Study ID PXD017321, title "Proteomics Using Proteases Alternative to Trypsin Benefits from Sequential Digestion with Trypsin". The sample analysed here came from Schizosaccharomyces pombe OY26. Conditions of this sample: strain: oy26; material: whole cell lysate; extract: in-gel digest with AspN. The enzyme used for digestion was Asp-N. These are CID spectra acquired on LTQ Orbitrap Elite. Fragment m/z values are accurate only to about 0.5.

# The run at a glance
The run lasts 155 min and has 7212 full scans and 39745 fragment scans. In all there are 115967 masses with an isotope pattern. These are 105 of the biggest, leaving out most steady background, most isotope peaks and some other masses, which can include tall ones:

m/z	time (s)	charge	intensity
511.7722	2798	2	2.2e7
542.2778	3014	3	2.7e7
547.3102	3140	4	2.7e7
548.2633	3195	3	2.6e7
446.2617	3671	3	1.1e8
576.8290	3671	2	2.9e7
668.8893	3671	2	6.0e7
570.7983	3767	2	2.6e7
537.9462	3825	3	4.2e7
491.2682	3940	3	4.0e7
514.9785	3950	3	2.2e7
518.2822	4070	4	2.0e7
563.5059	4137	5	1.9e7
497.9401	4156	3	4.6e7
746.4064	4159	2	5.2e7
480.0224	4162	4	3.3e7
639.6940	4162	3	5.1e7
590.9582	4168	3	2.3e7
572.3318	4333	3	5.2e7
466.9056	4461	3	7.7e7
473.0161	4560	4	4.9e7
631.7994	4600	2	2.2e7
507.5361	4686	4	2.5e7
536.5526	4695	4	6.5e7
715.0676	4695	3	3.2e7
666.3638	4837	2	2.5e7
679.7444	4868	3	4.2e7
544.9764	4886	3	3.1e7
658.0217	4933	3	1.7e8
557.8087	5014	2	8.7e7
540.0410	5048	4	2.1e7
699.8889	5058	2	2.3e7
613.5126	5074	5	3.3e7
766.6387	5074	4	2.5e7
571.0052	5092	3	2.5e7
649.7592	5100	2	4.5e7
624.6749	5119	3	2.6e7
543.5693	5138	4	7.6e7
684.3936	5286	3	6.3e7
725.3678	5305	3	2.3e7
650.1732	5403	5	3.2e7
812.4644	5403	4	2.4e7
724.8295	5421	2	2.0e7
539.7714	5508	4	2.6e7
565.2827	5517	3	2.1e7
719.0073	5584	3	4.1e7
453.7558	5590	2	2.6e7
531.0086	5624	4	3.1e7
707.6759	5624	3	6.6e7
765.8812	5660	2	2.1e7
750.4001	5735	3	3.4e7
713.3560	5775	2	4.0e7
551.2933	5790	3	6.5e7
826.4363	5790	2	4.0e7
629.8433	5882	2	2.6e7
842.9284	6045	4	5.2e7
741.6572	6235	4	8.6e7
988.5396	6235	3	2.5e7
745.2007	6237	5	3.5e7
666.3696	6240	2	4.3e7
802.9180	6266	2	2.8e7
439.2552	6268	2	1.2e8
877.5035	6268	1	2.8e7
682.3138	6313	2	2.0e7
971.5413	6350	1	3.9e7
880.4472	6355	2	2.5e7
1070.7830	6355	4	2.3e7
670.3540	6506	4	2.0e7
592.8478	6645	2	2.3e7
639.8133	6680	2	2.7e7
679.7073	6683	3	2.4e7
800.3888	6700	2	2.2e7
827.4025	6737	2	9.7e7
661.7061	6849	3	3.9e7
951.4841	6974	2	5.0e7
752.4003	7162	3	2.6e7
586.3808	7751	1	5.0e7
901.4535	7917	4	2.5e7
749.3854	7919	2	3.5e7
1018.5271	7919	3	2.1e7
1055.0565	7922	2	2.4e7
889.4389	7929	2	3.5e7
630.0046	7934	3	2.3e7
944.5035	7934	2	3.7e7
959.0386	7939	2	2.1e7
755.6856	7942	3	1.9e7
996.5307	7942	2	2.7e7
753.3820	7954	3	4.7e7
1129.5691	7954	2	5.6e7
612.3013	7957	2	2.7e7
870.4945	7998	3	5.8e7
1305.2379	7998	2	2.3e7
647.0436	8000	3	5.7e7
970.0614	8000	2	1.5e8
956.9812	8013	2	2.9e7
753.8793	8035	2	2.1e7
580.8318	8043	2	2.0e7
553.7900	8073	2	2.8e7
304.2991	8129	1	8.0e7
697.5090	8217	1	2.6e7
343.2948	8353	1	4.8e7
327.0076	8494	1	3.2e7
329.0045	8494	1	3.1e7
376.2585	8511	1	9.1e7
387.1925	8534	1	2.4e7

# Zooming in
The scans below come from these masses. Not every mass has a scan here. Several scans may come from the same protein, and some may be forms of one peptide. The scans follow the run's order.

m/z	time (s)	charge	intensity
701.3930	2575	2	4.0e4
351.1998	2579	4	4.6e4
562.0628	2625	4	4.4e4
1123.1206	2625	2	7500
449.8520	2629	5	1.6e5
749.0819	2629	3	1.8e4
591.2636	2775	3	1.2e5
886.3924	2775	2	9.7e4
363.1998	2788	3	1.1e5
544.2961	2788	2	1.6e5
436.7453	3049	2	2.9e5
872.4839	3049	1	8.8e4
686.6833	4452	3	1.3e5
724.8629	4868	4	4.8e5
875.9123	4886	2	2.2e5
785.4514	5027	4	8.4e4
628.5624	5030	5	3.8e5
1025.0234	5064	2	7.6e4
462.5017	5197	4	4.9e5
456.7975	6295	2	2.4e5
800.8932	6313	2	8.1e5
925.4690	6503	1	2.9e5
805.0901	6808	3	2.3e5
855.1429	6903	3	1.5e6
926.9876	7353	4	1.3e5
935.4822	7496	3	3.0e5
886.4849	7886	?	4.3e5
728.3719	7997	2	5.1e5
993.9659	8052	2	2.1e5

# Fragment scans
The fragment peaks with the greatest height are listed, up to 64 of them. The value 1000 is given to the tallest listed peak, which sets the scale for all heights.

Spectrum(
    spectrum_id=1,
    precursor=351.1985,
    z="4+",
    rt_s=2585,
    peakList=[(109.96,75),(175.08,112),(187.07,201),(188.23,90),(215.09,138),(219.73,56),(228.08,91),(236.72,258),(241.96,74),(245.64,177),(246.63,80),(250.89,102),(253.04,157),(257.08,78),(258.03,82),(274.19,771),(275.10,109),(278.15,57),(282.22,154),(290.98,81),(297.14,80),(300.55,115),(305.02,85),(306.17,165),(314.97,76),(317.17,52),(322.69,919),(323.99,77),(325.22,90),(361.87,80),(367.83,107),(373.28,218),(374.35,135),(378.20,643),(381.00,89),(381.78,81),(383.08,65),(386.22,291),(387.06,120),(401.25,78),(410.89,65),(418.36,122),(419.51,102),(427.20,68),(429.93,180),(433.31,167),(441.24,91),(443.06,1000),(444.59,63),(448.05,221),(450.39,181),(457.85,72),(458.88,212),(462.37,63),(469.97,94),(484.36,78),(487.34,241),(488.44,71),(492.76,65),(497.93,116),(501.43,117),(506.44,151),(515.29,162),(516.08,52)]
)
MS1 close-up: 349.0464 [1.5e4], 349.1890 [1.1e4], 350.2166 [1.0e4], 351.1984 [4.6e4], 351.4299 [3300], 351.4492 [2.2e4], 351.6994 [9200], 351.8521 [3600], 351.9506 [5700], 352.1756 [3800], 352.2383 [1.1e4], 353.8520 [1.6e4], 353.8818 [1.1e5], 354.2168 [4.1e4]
Top candidate: DHQHLRELVVR [firm]
Source protein: Pyruvyl transferase 1 (pvg1, Q9UT27)
Peak assignments: Imm-H 109.96 | y1 175.08 | b2 253.04 | y2 274.19 | y3 373.28 | y6 2+ 386.22 | y7 2+ 443.06 | b7 2+ 458.88 | b8 2+ 515.29

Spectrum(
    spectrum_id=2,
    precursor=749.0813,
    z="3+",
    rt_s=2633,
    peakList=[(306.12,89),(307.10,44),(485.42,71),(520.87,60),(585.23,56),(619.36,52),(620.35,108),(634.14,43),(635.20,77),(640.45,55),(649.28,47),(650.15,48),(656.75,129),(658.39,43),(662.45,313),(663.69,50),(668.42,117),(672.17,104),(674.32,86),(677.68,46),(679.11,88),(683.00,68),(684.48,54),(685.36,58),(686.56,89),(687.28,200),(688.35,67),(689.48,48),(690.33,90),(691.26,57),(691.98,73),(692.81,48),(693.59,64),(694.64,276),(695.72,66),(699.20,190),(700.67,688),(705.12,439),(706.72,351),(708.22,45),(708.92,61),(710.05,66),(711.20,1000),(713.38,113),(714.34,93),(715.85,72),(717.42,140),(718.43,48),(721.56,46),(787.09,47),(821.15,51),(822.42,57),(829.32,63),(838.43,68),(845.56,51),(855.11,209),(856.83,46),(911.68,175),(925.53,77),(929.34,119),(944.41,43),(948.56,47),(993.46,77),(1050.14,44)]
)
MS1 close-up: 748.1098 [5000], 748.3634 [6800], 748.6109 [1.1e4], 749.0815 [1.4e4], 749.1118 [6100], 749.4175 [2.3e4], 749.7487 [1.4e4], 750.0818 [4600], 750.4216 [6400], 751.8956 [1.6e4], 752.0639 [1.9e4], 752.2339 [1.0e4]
Top candidate: DSRLVNHFAQEFKRKNKK [good]
Source protein: Probable heat shock protein ssa1 (ssa1, Q10265)
Peak assignments: b11 2+ 649.28 | b6-NH3 668.42 | b6 685.36 | b17 3+ 700.67 | y17 3+ 711.20 | b13 2+ 787.09 | b7 822.42 | b15 2+ 929.34 | y7 948.56 | b17 2+ 1050.14

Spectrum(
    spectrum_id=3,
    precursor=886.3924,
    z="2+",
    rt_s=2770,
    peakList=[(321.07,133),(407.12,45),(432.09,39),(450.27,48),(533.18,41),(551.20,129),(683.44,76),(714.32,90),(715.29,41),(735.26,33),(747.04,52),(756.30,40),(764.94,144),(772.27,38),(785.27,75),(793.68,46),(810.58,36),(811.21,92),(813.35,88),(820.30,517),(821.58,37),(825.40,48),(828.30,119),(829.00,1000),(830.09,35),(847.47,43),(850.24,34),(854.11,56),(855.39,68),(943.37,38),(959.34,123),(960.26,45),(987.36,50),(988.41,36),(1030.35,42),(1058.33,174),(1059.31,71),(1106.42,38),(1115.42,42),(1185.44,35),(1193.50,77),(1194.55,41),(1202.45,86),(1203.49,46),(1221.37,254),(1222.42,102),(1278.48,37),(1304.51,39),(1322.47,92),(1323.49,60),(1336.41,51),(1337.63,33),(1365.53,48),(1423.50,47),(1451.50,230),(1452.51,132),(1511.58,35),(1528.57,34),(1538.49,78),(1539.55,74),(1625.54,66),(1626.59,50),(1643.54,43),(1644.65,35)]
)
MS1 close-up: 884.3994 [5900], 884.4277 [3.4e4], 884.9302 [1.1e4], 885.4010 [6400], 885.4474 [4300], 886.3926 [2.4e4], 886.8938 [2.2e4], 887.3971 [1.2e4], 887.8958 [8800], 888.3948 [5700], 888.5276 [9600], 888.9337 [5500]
Top candidate: DQYYSRSSAYTESSK [firm]
Source protein: V-type proton ATPase subunit B (vma2, P31411)
Peak assignments: y3 321.07 | b3 407.12 | y4-H2O 432.09 | y4 450.27 | y5-H2O 533.18 | y5 551.20 | y12 2+ 683.44 | y6 714.32 | y6 iso1 715.29 | y13 2+ 764.94 | b6 813.35 | y14-H2O 2+ 820.30 | y14 2+ 829.00 | y9 959.34 | y9 iso1 960.26 | b8 987.36 | b8 iso1 988.41 | a9 1030.35 | b9 1058.33 | b9 iso1 1059.31 | y10 1115.42 | y11-NH3 1185.44 | a10 1193.50 | y11 1202.45 | b10 1221.37 | b10 iso1 1222.42 | b11-H2O 1304.51 | b11 1322.47 | b11 iso1 1323.49 | y12 1365.53 | a12 1423.50 | b12 1451.50 | b12 iso1 1452.51 | y13-NH3 1511.58 | y13 1528.57 | b13 1538.49 | b13 iso1 1539.55 | b14 1625.54 | b14 iso1 1626.59

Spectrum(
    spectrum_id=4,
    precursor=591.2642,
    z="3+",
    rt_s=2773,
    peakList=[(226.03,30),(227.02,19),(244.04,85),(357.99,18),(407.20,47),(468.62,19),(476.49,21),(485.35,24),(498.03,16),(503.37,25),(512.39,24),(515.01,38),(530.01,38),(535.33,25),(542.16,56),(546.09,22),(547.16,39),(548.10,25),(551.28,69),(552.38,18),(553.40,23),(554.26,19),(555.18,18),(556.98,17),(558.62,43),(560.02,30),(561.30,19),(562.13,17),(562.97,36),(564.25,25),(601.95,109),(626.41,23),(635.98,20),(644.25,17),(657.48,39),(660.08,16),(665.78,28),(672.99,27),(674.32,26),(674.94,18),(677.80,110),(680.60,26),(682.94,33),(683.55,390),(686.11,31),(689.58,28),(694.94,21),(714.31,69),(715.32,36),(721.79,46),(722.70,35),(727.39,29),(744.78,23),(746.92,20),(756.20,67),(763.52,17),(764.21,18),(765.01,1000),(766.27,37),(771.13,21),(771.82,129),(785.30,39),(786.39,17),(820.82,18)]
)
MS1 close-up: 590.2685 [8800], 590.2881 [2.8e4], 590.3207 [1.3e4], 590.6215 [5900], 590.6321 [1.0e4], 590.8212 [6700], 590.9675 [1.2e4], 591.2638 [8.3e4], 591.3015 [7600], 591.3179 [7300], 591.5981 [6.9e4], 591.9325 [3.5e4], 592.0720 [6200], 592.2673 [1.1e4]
Same neutral mass as scan 3, in a different charge state and at about the same time. Recurring here: that scan's b3, y5, y6, y12 2+ and y13 2+.
Top candidate: DQYYSRSSAYTESSK [firm]
Source protein: V-type proton ATPase subunit B (vma2, P31411)
Peak assignments: b2 244.04 | b3 407.20 | y5 551.28 | y5 iso1 552.38 | y11 2+ 601.95 | y12 2+ 683.55 | y6 714.31 | y6 iso1 715.32 | y13 2+ 765.01

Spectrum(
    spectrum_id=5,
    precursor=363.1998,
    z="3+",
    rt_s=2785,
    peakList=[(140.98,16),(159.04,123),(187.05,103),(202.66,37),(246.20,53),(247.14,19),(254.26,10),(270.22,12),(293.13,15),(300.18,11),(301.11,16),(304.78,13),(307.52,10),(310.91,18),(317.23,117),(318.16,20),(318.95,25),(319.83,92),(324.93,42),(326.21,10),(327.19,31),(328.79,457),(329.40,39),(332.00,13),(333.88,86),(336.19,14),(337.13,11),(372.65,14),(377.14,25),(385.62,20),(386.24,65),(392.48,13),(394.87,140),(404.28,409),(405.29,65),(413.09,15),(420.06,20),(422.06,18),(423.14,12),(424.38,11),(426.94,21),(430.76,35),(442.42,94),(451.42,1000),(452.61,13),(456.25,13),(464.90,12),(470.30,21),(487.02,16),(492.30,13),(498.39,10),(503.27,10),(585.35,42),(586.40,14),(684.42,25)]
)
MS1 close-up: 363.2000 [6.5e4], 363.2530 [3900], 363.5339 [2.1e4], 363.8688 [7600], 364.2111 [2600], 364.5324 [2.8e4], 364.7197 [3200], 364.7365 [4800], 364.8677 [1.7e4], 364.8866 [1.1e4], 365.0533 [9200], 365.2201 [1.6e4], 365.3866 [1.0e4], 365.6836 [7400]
Top candidate: DALREVSAAR [firm]
Source protein: V-type proton ATPase subunit B (vma2, P31411)
Peak assignments: a2 or y3 2+ 159.04 | b2 187.05 | y4 2+ 202.66 | y2 246.20 | y3 317.23 | b6-H2O 2+ 333.88 | y7 2+ 394.87 | y4 404.28 | y4 iso1 405.29 | y8-H2O 2+ 442.42 | y8 2+ 451.42 | b5 585.35 | b5 iso1 586.40 | b6 684.42

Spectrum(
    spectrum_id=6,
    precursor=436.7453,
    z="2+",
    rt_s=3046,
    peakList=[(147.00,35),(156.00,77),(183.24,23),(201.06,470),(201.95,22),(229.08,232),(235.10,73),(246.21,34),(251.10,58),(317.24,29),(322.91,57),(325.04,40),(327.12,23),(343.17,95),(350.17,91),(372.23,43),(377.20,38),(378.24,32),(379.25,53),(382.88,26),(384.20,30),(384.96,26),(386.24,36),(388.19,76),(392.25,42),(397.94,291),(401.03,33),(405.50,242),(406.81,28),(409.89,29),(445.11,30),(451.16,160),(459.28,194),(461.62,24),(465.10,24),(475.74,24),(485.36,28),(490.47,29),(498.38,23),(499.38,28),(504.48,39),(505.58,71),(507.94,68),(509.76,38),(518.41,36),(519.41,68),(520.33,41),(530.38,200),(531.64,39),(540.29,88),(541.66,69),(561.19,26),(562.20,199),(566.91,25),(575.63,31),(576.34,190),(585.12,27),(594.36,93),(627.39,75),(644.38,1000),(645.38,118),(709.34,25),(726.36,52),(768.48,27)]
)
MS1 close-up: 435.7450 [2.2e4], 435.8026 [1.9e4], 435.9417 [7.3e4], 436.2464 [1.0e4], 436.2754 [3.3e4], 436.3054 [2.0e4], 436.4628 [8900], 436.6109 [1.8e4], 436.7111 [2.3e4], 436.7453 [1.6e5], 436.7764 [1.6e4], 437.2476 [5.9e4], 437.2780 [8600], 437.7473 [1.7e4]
Top candidate: DINAAAAVK [firm]
Source protein: V-type proton ATPase subunit B (vma2, P31411)
Peak assignments: a2 201.06 | b2 229.08 | y2 246.21 | y3 317.24 | b3 343.17 | a4 386.24 | y4 388.19 | y5 459.28 | b5 485.36 | y6 530.38 | y7 644.38 | y7 iso1 645.38 | b8-NH3 709.34 | b8 726.36

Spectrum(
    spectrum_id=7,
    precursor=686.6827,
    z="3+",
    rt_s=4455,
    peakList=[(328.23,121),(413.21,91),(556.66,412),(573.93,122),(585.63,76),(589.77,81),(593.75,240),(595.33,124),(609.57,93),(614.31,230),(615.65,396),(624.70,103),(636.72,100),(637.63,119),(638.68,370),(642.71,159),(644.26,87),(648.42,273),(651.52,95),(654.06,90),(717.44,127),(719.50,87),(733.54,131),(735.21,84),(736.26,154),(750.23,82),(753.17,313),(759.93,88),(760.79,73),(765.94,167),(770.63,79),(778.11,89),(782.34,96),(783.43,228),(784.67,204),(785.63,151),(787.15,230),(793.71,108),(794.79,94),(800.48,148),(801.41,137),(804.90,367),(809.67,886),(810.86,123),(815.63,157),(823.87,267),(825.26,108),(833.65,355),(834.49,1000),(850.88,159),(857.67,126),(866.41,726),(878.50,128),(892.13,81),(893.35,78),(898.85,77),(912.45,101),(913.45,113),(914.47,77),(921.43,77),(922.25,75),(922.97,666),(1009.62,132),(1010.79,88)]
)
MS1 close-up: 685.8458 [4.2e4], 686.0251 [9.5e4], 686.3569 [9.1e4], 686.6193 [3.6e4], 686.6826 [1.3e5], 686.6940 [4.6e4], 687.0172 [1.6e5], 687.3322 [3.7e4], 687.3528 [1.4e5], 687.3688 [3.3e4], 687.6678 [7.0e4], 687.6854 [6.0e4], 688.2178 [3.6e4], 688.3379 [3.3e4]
Top candidate: DVLILARLDHEGGQQHGAE [firm]
Source protein: Pyruvyl transferase 1 (pvg1, Q9UT27)
Peak assignments: b3 328.23 | y4 413.21 | b10 2+ or y11-H2O 2+ 573.93 | y17 3+ 615.65 | b11 2+ 638.68 | y13 2+ 717.44 | y14 2+ 753.17 | y8 783.43 | y15 2+ 809.67 | y16 2+ 866.41 | b16 2+ 892.13 | y9 912.45 | y17 2+ 922.97 | b9 1009.62 | b9 iso1 1010.79

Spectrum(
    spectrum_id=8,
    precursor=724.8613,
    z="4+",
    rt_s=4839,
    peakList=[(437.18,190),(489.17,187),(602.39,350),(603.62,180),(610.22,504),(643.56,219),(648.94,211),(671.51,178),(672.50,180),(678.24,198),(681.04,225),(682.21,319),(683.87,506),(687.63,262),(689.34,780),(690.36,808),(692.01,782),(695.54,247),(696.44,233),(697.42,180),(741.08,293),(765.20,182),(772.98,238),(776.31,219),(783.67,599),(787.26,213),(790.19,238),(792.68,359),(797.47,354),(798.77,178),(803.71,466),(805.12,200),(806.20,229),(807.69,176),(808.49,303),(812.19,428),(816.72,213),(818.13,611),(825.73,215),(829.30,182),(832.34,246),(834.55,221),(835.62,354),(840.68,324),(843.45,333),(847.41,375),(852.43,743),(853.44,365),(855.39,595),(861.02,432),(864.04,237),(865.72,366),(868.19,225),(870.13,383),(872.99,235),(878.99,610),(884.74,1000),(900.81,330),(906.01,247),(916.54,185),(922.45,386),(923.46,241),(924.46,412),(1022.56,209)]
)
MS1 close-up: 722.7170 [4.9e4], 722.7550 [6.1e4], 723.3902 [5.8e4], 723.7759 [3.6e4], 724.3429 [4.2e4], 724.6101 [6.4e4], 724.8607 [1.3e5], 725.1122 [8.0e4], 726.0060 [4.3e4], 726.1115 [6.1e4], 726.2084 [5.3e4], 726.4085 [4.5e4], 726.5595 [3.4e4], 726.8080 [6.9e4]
Top candidate: DEAETSRIQAKNHLESYAYSLRNSL picked at isotope +1 [firm]
Source protein: Probable heat shock protein ssa1 (ssa1, Q10265)
Peak assignments: y4 489.17 | y5 602.39 | b12 2+ 672.50 | b18 3+ 682.21 | y6 689.34 | b13 2+ 741.08 | b14 2+ 797.47 | y7 852.43 | y7 iso1 853.44 | y22 3+ 861.02 | y23 3+ 884.74 | b18 2+ 1022.56

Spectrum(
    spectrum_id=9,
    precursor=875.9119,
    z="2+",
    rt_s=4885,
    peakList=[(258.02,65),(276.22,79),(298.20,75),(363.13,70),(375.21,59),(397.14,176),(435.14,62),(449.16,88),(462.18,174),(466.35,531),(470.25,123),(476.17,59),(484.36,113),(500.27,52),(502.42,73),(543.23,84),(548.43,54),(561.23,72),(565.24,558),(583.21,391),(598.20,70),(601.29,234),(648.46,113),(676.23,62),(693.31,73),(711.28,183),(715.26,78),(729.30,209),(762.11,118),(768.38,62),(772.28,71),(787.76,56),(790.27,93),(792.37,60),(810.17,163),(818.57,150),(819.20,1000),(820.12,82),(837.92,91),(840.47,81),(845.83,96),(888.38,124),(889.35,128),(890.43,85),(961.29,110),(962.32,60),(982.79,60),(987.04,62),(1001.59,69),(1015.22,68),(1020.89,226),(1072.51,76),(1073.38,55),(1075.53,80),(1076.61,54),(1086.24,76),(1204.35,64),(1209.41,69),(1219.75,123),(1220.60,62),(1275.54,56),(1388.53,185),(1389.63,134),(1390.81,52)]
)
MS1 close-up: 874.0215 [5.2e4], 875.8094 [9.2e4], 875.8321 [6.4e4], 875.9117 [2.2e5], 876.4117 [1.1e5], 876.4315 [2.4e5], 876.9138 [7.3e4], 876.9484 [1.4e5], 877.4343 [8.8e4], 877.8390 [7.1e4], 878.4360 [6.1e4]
Top candidate: DAASMKSVVGEEALSQE [firm]
Source protein: V-type proton ATPase subunit B (vma2, P31411)
Peak assignments: y2 276.22 | y3 363.13 | y6 676.23 | b8-H2O 772.28 | b8 790.27 | y16 2+ 818.57 | b9 889.35 | b9 iso1 890.43 | y9 961.29 | y9 iso1 962.32 | b11 1075.53 | b11 iso1 1076.61 | b12 1204.35 | b14 1388.53 | b14 iso1 1389.63

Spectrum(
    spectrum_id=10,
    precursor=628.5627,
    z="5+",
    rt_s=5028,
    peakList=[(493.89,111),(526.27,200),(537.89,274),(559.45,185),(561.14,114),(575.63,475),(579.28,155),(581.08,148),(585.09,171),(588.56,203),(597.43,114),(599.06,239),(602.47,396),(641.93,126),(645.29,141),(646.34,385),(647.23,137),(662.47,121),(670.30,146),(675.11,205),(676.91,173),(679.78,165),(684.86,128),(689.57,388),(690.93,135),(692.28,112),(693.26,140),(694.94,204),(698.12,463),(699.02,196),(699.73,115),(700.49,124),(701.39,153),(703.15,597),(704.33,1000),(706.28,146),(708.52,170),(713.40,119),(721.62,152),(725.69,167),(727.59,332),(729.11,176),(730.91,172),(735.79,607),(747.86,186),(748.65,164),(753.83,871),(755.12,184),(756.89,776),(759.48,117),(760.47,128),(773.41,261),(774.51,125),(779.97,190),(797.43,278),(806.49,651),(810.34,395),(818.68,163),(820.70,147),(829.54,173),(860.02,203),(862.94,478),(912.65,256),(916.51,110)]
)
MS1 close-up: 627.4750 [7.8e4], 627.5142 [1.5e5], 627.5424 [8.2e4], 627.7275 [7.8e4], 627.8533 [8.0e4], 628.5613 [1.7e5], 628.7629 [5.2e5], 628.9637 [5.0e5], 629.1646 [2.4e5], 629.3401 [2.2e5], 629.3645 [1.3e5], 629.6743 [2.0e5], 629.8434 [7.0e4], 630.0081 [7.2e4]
Top candidate: DSKIDKSSVNEIVLVGGSTRIPRIQKLVS [good]
Source protein: Probable heat shock protein ssa1 (ssa1, Q10265)
Peak assignments: y16 3+ 575.63 | b11 2+ 602.47 | y18 3+ 646.34 | y14 2+ 756.89 | y15 2+ 806.49

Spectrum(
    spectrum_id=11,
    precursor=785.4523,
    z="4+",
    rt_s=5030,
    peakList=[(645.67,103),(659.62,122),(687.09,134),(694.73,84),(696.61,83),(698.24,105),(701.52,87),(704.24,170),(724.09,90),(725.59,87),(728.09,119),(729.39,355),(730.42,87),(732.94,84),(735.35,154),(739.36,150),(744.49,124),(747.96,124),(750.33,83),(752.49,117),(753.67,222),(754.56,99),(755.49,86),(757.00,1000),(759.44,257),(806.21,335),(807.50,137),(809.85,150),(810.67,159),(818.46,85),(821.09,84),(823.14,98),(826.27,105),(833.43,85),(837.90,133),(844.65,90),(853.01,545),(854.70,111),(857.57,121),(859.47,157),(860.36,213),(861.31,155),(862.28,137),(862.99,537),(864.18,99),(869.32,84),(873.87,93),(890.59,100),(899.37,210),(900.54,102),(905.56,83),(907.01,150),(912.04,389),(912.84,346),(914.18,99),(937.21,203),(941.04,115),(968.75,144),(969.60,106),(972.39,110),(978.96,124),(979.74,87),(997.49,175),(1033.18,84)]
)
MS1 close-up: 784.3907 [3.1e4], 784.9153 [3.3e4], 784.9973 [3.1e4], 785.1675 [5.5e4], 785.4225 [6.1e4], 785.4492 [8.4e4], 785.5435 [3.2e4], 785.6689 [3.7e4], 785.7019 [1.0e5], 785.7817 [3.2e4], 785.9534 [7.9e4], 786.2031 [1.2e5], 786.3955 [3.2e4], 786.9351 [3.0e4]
Top candidate: DSKIDKSSVNEIVLVGGSTRIPRIQKLVS [firm]
Source protein: Probable heat shock protein ssa1 (ssa1, Q10265)
Peak assignments: b6 or y6 687.09 | y15 2+ 806.21 | y17 2+ 912.04 | y19 2+ 1033.18

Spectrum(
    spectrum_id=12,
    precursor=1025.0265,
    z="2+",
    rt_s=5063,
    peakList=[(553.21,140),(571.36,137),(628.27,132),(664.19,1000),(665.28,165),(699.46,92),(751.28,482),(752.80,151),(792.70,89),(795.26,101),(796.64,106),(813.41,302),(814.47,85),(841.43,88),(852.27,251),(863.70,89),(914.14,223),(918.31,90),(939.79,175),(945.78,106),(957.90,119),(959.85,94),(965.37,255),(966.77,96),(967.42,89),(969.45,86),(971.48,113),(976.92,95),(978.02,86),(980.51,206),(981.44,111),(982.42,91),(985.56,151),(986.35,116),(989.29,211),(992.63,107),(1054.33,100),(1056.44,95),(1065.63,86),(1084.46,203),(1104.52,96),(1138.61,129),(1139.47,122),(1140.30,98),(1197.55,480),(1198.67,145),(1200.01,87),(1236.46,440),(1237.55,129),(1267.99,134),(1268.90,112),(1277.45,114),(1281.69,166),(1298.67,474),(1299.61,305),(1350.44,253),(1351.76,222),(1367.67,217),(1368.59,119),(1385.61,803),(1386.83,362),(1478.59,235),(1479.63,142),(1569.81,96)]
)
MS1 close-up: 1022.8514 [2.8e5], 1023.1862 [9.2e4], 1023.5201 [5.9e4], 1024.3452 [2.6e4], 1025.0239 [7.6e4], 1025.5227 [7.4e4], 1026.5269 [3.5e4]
Top candidate: DLQTLKNPSSLTSPSSSTSV [good]
Source protein: Pyruvyl transferase 1 (pvg1, Q9UT27)
Peak assignments: b5-H2O 553.21 | y7 664.19 | y7 iso1 665.28 | y8 751.28 | b7-H2O 795.26 | b7 813.41 | b7 iso1 814.47 | y9 852.27 | y10 965.37 | y19 2+ 967.42 | a9 969.45 | a10 1056.44 | b10 1084.46 | y12 1139.47 | y12 iso1 1140.30 | b11 1197.55 | b11 iso1 1198.67 | y13 1236.46 | y13 iso1 1237.55 | b12 1298.67 | b12 iso1 1299.61 | y14 1350.44 | b13-H2O 1367.67 | b13 1385.61 | y15 1478.59 | y15 iso1 1479.63 | b15 1569.81

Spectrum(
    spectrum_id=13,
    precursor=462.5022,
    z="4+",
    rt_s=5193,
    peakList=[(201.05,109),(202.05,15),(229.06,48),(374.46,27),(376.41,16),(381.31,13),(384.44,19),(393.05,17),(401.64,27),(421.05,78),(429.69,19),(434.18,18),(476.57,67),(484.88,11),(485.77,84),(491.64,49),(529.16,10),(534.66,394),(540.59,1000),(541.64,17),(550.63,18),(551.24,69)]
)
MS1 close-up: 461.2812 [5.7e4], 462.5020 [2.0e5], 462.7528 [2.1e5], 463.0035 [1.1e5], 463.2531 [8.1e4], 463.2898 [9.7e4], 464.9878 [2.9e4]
Top candidate: DLFRNTMEPVEKVLR [good]
Source protein: Probable heat shock protein ssa1 (ssa1, Q10265)
Peak assignments: a2 201.05 | b2 229.06 | b6 2+ 374.46 | y7 2+ 421.05 | y13 3+ 540.59 | y9 2+ 551.24

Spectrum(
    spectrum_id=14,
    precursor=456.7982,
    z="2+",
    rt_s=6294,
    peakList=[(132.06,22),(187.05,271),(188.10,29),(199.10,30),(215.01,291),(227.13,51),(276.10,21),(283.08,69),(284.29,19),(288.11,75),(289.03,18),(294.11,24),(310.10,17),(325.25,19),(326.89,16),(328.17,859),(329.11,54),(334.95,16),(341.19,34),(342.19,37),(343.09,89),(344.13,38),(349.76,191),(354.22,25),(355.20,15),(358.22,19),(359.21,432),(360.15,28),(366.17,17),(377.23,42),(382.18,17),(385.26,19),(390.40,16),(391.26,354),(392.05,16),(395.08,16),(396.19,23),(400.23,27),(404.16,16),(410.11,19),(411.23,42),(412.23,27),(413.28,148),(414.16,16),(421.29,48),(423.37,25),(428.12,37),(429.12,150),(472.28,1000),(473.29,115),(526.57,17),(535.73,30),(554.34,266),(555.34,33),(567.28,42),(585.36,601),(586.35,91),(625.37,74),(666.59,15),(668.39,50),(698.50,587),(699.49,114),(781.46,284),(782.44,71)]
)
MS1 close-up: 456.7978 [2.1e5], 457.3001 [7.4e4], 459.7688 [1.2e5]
Top candidate: DVLILARL [firm]
Source protein: Pyruvyl transferase 1 (pvg1, Q9UT27)
Peak assignments: y1 132.06 | a2 187.05 | b2 215.01 | y2 288.11 | b3 328.17 | y3-H2O 341.19 | y3-NH3 342.19 | y6 2+ 349.76 | y3 359.21 | y3 iso1 360.15 | b7 2+ 391.26 | a4 413.28 | b4-H2O 423.37 | y4 472.28 | y4 iso1 473.29 | b5 554.34 | b5 iso1 555.34 | y5 585.36 | y5 iso1 586.35 | b6 625.37 | y6 698.50 | y6 iso1 699.49 | b7 781.46 | b7 iso1 782.44

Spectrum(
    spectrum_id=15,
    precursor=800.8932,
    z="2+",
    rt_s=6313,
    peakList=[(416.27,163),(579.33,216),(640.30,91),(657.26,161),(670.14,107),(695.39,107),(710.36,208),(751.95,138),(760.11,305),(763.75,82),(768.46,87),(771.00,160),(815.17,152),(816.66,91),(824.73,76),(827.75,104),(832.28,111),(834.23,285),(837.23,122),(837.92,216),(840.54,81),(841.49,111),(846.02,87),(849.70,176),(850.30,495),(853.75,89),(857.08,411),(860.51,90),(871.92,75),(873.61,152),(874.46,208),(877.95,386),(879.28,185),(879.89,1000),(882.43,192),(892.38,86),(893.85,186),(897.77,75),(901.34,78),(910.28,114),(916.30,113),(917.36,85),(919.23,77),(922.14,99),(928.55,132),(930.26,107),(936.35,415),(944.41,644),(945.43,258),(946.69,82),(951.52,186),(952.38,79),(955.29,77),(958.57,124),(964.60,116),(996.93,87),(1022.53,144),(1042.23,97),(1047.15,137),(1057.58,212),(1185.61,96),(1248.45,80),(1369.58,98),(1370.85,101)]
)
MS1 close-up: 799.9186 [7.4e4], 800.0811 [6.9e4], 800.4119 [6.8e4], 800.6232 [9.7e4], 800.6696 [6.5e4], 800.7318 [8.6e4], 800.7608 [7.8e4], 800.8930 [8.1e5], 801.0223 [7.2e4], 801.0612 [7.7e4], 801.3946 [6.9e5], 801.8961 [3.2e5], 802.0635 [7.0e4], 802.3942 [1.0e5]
Top candidate: DVSNQLYAMYAIGR [firm]
Source protein: V-type proton ATPase subunit B (vma2, P31411)
Peak assignments: y4 or b4 416.27 | y5 579.33 | b6-NH3 640.30 | b6 657.26 | y6 710.36 | b8-NH3 874.46 | y8 944.41 | y8 iso1 945.43 | b9 1022.53 | y9 1057.58 | y10 1185.61 | b12 1369.58

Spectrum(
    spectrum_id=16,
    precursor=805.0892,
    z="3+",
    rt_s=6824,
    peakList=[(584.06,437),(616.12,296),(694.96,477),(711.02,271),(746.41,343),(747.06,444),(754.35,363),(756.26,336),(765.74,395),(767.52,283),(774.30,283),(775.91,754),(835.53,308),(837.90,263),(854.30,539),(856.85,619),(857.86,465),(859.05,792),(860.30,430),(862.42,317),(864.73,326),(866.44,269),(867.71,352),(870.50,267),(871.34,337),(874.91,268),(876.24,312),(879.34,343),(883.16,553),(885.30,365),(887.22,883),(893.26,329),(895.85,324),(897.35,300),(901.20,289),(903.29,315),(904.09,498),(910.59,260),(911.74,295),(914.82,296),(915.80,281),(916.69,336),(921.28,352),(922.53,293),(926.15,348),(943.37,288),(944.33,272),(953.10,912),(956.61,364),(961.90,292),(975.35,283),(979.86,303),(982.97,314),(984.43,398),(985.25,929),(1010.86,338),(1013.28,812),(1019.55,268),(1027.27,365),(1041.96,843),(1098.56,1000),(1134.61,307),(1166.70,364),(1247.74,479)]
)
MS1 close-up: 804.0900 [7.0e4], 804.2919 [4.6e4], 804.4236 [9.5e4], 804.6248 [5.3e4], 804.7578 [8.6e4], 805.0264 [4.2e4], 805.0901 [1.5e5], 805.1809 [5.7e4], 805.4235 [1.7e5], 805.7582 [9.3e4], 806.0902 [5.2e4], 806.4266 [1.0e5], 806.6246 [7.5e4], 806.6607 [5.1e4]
Top candidate: DMLGRVFNGSGLPIDKGPNLLAE [good]
Source protein: V-type proton ATPase subunit B (vma2, P31411)
Peak assignments: y11 2+ 584.06 | b17-H2O 2+ 870.50 | y18 2+ 921.28 | y9 956.61 | b19 2+ 985.25 | b20 2+ 1041.96 | b21 2+ 1098.56 | b11 1134.61 | y11 1166.70 | b12 1247.74

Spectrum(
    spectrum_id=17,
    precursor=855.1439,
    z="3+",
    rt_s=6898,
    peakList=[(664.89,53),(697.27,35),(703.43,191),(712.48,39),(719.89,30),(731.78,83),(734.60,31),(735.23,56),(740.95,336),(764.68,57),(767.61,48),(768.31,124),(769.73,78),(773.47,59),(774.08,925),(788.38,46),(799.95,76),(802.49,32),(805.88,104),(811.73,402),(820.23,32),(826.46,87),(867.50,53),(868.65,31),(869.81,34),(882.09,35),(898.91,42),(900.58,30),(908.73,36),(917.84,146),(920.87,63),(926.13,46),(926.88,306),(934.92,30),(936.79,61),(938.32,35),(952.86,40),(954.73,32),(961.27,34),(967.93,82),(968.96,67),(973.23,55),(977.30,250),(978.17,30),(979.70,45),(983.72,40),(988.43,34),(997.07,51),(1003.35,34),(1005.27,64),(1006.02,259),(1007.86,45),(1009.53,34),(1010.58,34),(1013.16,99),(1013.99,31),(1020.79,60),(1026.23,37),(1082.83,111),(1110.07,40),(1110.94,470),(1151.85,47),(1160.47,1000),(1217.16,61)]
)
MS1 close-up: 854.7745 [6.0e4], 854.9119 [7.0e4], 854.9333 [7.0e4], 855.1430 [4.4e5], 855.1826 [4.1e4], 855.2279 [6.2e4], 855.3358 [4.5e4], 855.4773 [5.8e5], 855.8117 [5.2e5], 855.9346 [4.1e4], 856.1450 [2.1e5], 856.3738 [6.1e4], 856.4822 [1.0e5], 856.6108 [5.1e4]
Top candidate: DYSIKPRLSYNTVNSITGPLVIL [firm]
Source protein: V-type proton ATPase subunit B (vma2, P31411)
Peak assignments: b19 3+ 703.43 | y7 712.48 | b20 3+ 740.95 | b21 3+ 774.08 | b22 3+ 811.73 | b14 2+ 826.46 | b16-H2O 2+ or b16-NH3 2+ 917.84 | b16 2+ 926.88 | b17-H2O 2+ 967.93 | b17 2+ 977.30 | b20 2+ 1110.94 | b21 2+ 1160.47

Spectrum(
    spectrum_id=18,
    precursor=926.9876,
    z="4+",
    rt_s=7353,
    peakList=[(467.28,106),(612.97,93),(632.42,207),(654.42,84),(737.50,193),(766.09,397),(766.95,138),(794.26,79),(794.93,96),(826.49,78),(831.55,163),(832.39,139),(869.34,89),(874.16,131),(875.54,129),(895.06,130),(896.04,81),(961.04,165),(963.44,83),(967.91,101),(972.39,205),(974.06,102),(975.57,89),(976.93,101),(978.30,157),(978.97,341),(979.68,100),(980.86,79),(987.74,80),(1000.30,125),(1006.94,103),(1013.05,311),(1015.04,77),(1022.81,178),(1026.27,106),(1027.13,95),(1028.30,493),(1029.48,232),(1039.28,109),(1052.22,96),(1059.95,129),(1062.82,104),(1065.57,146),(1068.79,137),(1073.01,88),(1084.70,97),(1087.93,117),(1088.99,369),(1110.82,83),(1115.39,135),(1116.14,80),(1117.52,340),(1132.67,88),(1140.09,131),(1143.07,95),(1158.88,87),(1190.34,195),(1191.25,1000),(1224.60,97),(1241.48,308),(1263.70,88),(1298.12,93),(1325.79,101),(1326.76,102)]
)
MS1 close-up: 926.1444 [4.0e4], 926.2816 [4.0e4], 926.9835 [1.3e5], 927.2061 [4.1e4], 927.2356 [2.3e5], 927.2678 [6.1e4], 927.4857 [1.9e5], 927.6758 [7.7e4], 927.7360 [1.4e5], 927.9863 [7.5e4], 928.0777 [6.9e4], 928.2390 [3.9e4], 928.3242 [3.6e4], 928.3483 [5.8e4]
Top candidate: DAFGKHNEVLLTPDIVFFMGPIPEIREATPITH [good]
Source protein: Pyruvyl transferase 1 (pvg1, Q9UT27)
Peak assignments: y4 467.28 | b11 2+ 612.97 | y11 2+ 632.42 | y13 2+ 737.50 | y14 2+ 766.09 | y21 3+ 794.26 | y15 2+ 831.55 | b16 2+ 875.54 | y17 2+ 978.97 | b18 2+ 1022.81 | y18 2+ 1028.30 | y19 2+ 1084.70 | b19 2+ 1087.93 | b11 1224.60 | y22 2+ 1241.48 | y11 1263.70 | b12 or b24-H2O 2+ 1325.79

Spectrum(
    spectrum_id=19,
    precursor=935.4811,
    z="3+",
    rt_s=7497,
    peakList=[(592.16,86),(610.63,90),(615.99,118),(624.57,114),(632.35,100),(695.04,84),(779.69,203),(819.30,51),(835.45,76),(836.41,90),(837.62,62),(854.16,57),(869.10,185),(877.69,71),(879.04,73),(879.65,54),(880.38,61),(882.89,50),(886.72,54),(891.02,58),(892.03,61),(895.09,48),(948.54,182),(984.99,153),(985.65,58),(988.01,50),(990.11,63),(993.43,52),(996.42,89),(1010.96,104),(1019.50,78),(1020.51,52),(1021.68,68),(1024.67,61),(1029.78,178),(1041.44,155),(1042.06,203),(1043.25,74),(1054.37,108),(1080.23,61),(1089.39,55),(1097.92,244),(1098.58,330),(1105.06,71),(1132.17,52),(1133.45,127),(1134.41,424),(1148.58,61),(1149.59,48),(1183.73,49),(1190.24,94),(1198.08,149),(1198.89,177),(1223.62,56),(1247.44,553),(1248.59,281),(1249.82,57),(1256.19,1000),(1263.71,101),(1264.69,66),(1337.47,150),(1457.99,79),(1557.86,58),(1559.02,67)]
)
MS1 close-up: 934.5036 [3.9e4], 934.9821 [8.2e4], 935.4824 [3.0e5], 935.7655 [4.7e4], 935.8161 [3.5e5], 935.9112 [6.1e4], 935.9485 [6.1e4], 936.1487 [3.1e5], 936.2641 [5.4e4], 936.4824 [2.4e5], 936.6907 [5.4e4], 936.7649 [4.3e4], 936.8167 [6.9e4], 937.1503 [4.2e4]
Compared with scan 16, the neutral mass is about 391.18 Da heavier. The peaks in common include that scan's b11, b12 and b21 2+. Shifted by that mass, divided by the ion's charge: that scan's y11 to 1557.86 (y14 here), y11 2+ to 779.69 (y14 2+ here).
Top candidate: DMLGRVFNGSGLPIDKGPNLLAEDYL [firm]
Source protein: V-type proton ATPase subunit B (vma2, P31411)
Peak assignments: y5-H2O 592.16 | b12 2+ 624.57 | y14 2+ 779.69 | b7 819.30 | y7 836.41 | b17 2+ 879.65 | y19 2+ 993.43 | b20 2+ 1041.44 | b21 2+ 1098.58 | b22 2+ 1133.45 | b11 1134.41 | b23 2+ 1198.08 | b12 1247.44 | b12 iso1 1248.59 | b25 2+ 1337.47 | y14 1557.86 | y14 iso1 1559.02

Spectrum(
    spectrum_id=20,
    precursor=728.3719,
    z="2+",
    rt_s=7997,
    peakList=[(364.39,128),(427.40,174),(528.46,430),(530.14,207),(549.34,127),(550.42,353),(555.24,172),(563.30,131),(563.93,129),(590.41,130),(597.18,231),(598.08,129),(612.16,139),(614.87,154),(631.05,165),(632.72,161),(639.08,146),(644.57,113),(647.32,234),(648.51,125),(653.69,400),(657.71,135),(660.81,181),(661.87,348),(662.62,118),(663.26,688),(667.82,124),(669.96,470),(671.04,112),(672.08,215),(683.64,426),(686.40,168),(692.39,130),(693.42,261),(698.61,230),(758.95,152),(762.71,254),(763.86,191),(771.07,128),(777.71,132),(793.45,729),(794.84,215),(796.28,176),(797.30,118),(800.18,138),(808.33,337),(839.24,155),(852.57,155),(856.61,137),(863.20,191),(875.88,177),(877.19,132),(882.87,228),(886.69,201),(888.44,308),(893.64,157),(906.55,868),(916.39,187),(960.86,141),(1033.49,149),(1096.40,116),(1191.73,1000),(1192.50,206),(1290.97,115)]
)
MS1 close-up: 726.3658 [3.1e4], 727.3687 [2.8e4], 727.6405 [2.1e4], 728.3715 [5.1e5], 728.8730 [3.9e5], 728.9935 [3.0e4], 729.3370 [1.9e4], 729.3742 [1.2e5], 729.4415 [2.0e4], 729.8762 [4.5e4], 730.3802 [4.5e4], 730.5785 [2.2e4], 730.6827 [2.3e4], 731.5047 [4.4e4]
Top candidate: DLTGYITEGQIFV [good]
Source protein: V-type proton ATPase subunit B (vma2, P31411)
Peak assignments: b5 550.42 | y5 563.30 | b6 663.26 | y6 692.39 | y7 793.45 | b8 893.64 | y8 906.55 | b11 1191.73

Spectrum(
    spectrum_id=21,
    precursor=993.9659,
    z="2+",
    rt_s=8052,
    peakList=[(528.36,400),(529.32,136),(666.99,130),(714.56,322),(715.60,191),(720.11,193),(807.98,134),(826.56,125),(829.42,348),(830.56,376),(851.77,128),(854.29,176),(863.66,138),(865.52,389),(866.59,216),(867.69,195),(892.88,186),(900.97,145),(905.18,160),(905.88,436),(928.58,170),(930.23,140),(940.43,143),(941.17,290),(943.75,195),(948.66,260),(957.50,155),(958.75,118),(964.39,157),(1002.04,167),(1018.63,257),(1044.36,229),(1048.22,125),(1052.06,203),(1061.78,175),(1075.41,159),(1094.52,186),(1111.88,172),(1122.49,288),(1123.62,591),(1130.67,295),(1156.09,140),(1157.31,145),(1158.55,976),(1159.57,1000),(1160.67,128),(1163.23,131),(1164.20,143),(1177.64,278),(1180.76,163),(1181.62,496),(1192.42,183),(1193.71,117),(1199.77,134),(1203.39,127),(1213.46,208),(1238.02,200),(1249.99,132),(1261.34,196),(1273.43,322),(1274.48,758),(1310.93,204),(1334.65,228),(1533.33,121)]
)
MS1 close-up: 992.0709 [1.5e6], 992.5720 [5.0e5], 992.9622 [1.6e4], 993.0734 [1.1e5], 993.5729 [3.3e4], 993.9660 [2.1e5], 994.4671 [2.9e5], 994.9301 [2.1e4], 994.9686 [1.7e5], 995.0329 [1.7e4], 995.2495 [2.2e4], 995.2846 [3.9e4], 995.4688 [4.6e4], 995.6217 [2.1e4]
Top candidate: DWLLWDPPVAQNPDSSF [good]
Source protein: Pyruvyl transferase 1 (pvg1, Q9UT27)
Peak assignments: b4 528.36 | b4 iso1 529.32 | b5 714.56 | b5 iso1 715.60 | b6 829.42 | y8 865.52 | y8 iso1 866.59 | y9 964.39 | b9 1122.49 | y11 1158.55 | b10 1193.71 | y12 1273.43

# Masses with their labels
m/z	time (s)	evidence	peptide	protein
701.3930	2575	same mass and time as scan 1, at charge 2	DHQHLRELVVR	pvg1
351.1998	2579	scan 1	DHQHLRELVVR	pvg1
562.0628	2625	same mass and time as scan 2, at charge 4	DSRLVNHFAQEFKRKNKK	ssa1
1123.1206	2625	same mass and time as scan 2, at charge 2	DSRLVNHFAQEFKRKNKK	ssa1
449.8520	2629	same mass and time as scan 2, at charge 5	DSRLVNHFAQEFKRKNKK	ssa1
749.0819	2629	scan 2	DSRLVNHFAQEFKRKNKK	ssa1
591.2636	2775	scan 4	DQYYSRSSAYTESSK	vma2
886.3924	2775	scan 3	DQYYSRSSAYTESSK	vma2
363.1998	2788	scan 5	DALREVSAAR	vma2
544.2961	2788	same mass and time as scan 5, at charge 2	DALREVSAAR	vma2
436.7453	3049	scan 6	DINAAAAVK	vma2
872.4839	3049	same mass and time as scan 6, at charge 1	DINAAAAVK	vma2
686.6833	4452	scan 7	DVLILARLDHEGGQQHGAE	pvg1
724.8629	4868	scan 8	DEAETSRIQAKNHLESYAYSLRNSL picked at isotope +1	ssa1
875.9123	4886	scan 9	DAASMKSVVGEEALSQE	vma2
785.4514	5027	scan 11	DSKIDKSSVNEIVLVGGSTRIPRIQKLVS	ssa1
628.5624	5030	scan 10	DSKIDKSSVNEIVLVGGSTRIPRIQKLVS	ssa1
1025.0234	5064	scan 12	DLQTLKNPSSLTSPSSSTSV	pvg1
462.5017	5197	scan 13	DLFRNTMEPVEKVLR	ssa1
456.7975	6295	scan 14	DVLILARL	pvg1
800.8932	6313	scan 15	DVSNQLYAMYAIGR	vma2
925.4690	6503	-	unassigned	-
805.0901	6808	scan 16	DMLGRVFNGSGLPIDKGPNLLAE	vma2
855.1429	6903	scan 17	DYSIKPRLSYNTVNSITGPLVIL	vma2
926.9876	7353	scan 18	DAFGKHNEVLLTPDIVFFMGPIPEIREATPITH	pvg1
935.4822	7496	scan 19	DMLGRVFNGSGLPIDKGPNLLAEDYL	vma2
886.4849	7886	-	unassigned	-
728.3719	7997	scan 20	DLTGYITEGQIFV	vma2
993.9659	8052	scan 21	DWLLWDPPVAQNPDSSF	pvg1

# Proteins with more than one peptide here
- Scans 1, 7, 12, 14, 18 and 21: 6 peptides of Pyruvyl transferase 1 (pvg1, Q9UT27). These scans cover residues 32-51, 167-177, 227-278 and 296-312 of its 401 residues.
- Scans 2, 8, 10, 11 and 13: 4 peptides of Probable heat shock protein ssa1 (ssa1, Q10265). These scans cover residues 232-249, 306-349 and 527-551 of its 644 residues.
- Scans 3, 4, 5, 6, 9, 15, 16, 17, 19 and 20: 9 peptides of V-type proton ATPase subunit B (vma2, P31411). These scans cover residues 6-37, 103-128, 283-292, 345-357, 395-425 and 479-493 of its 503 residues.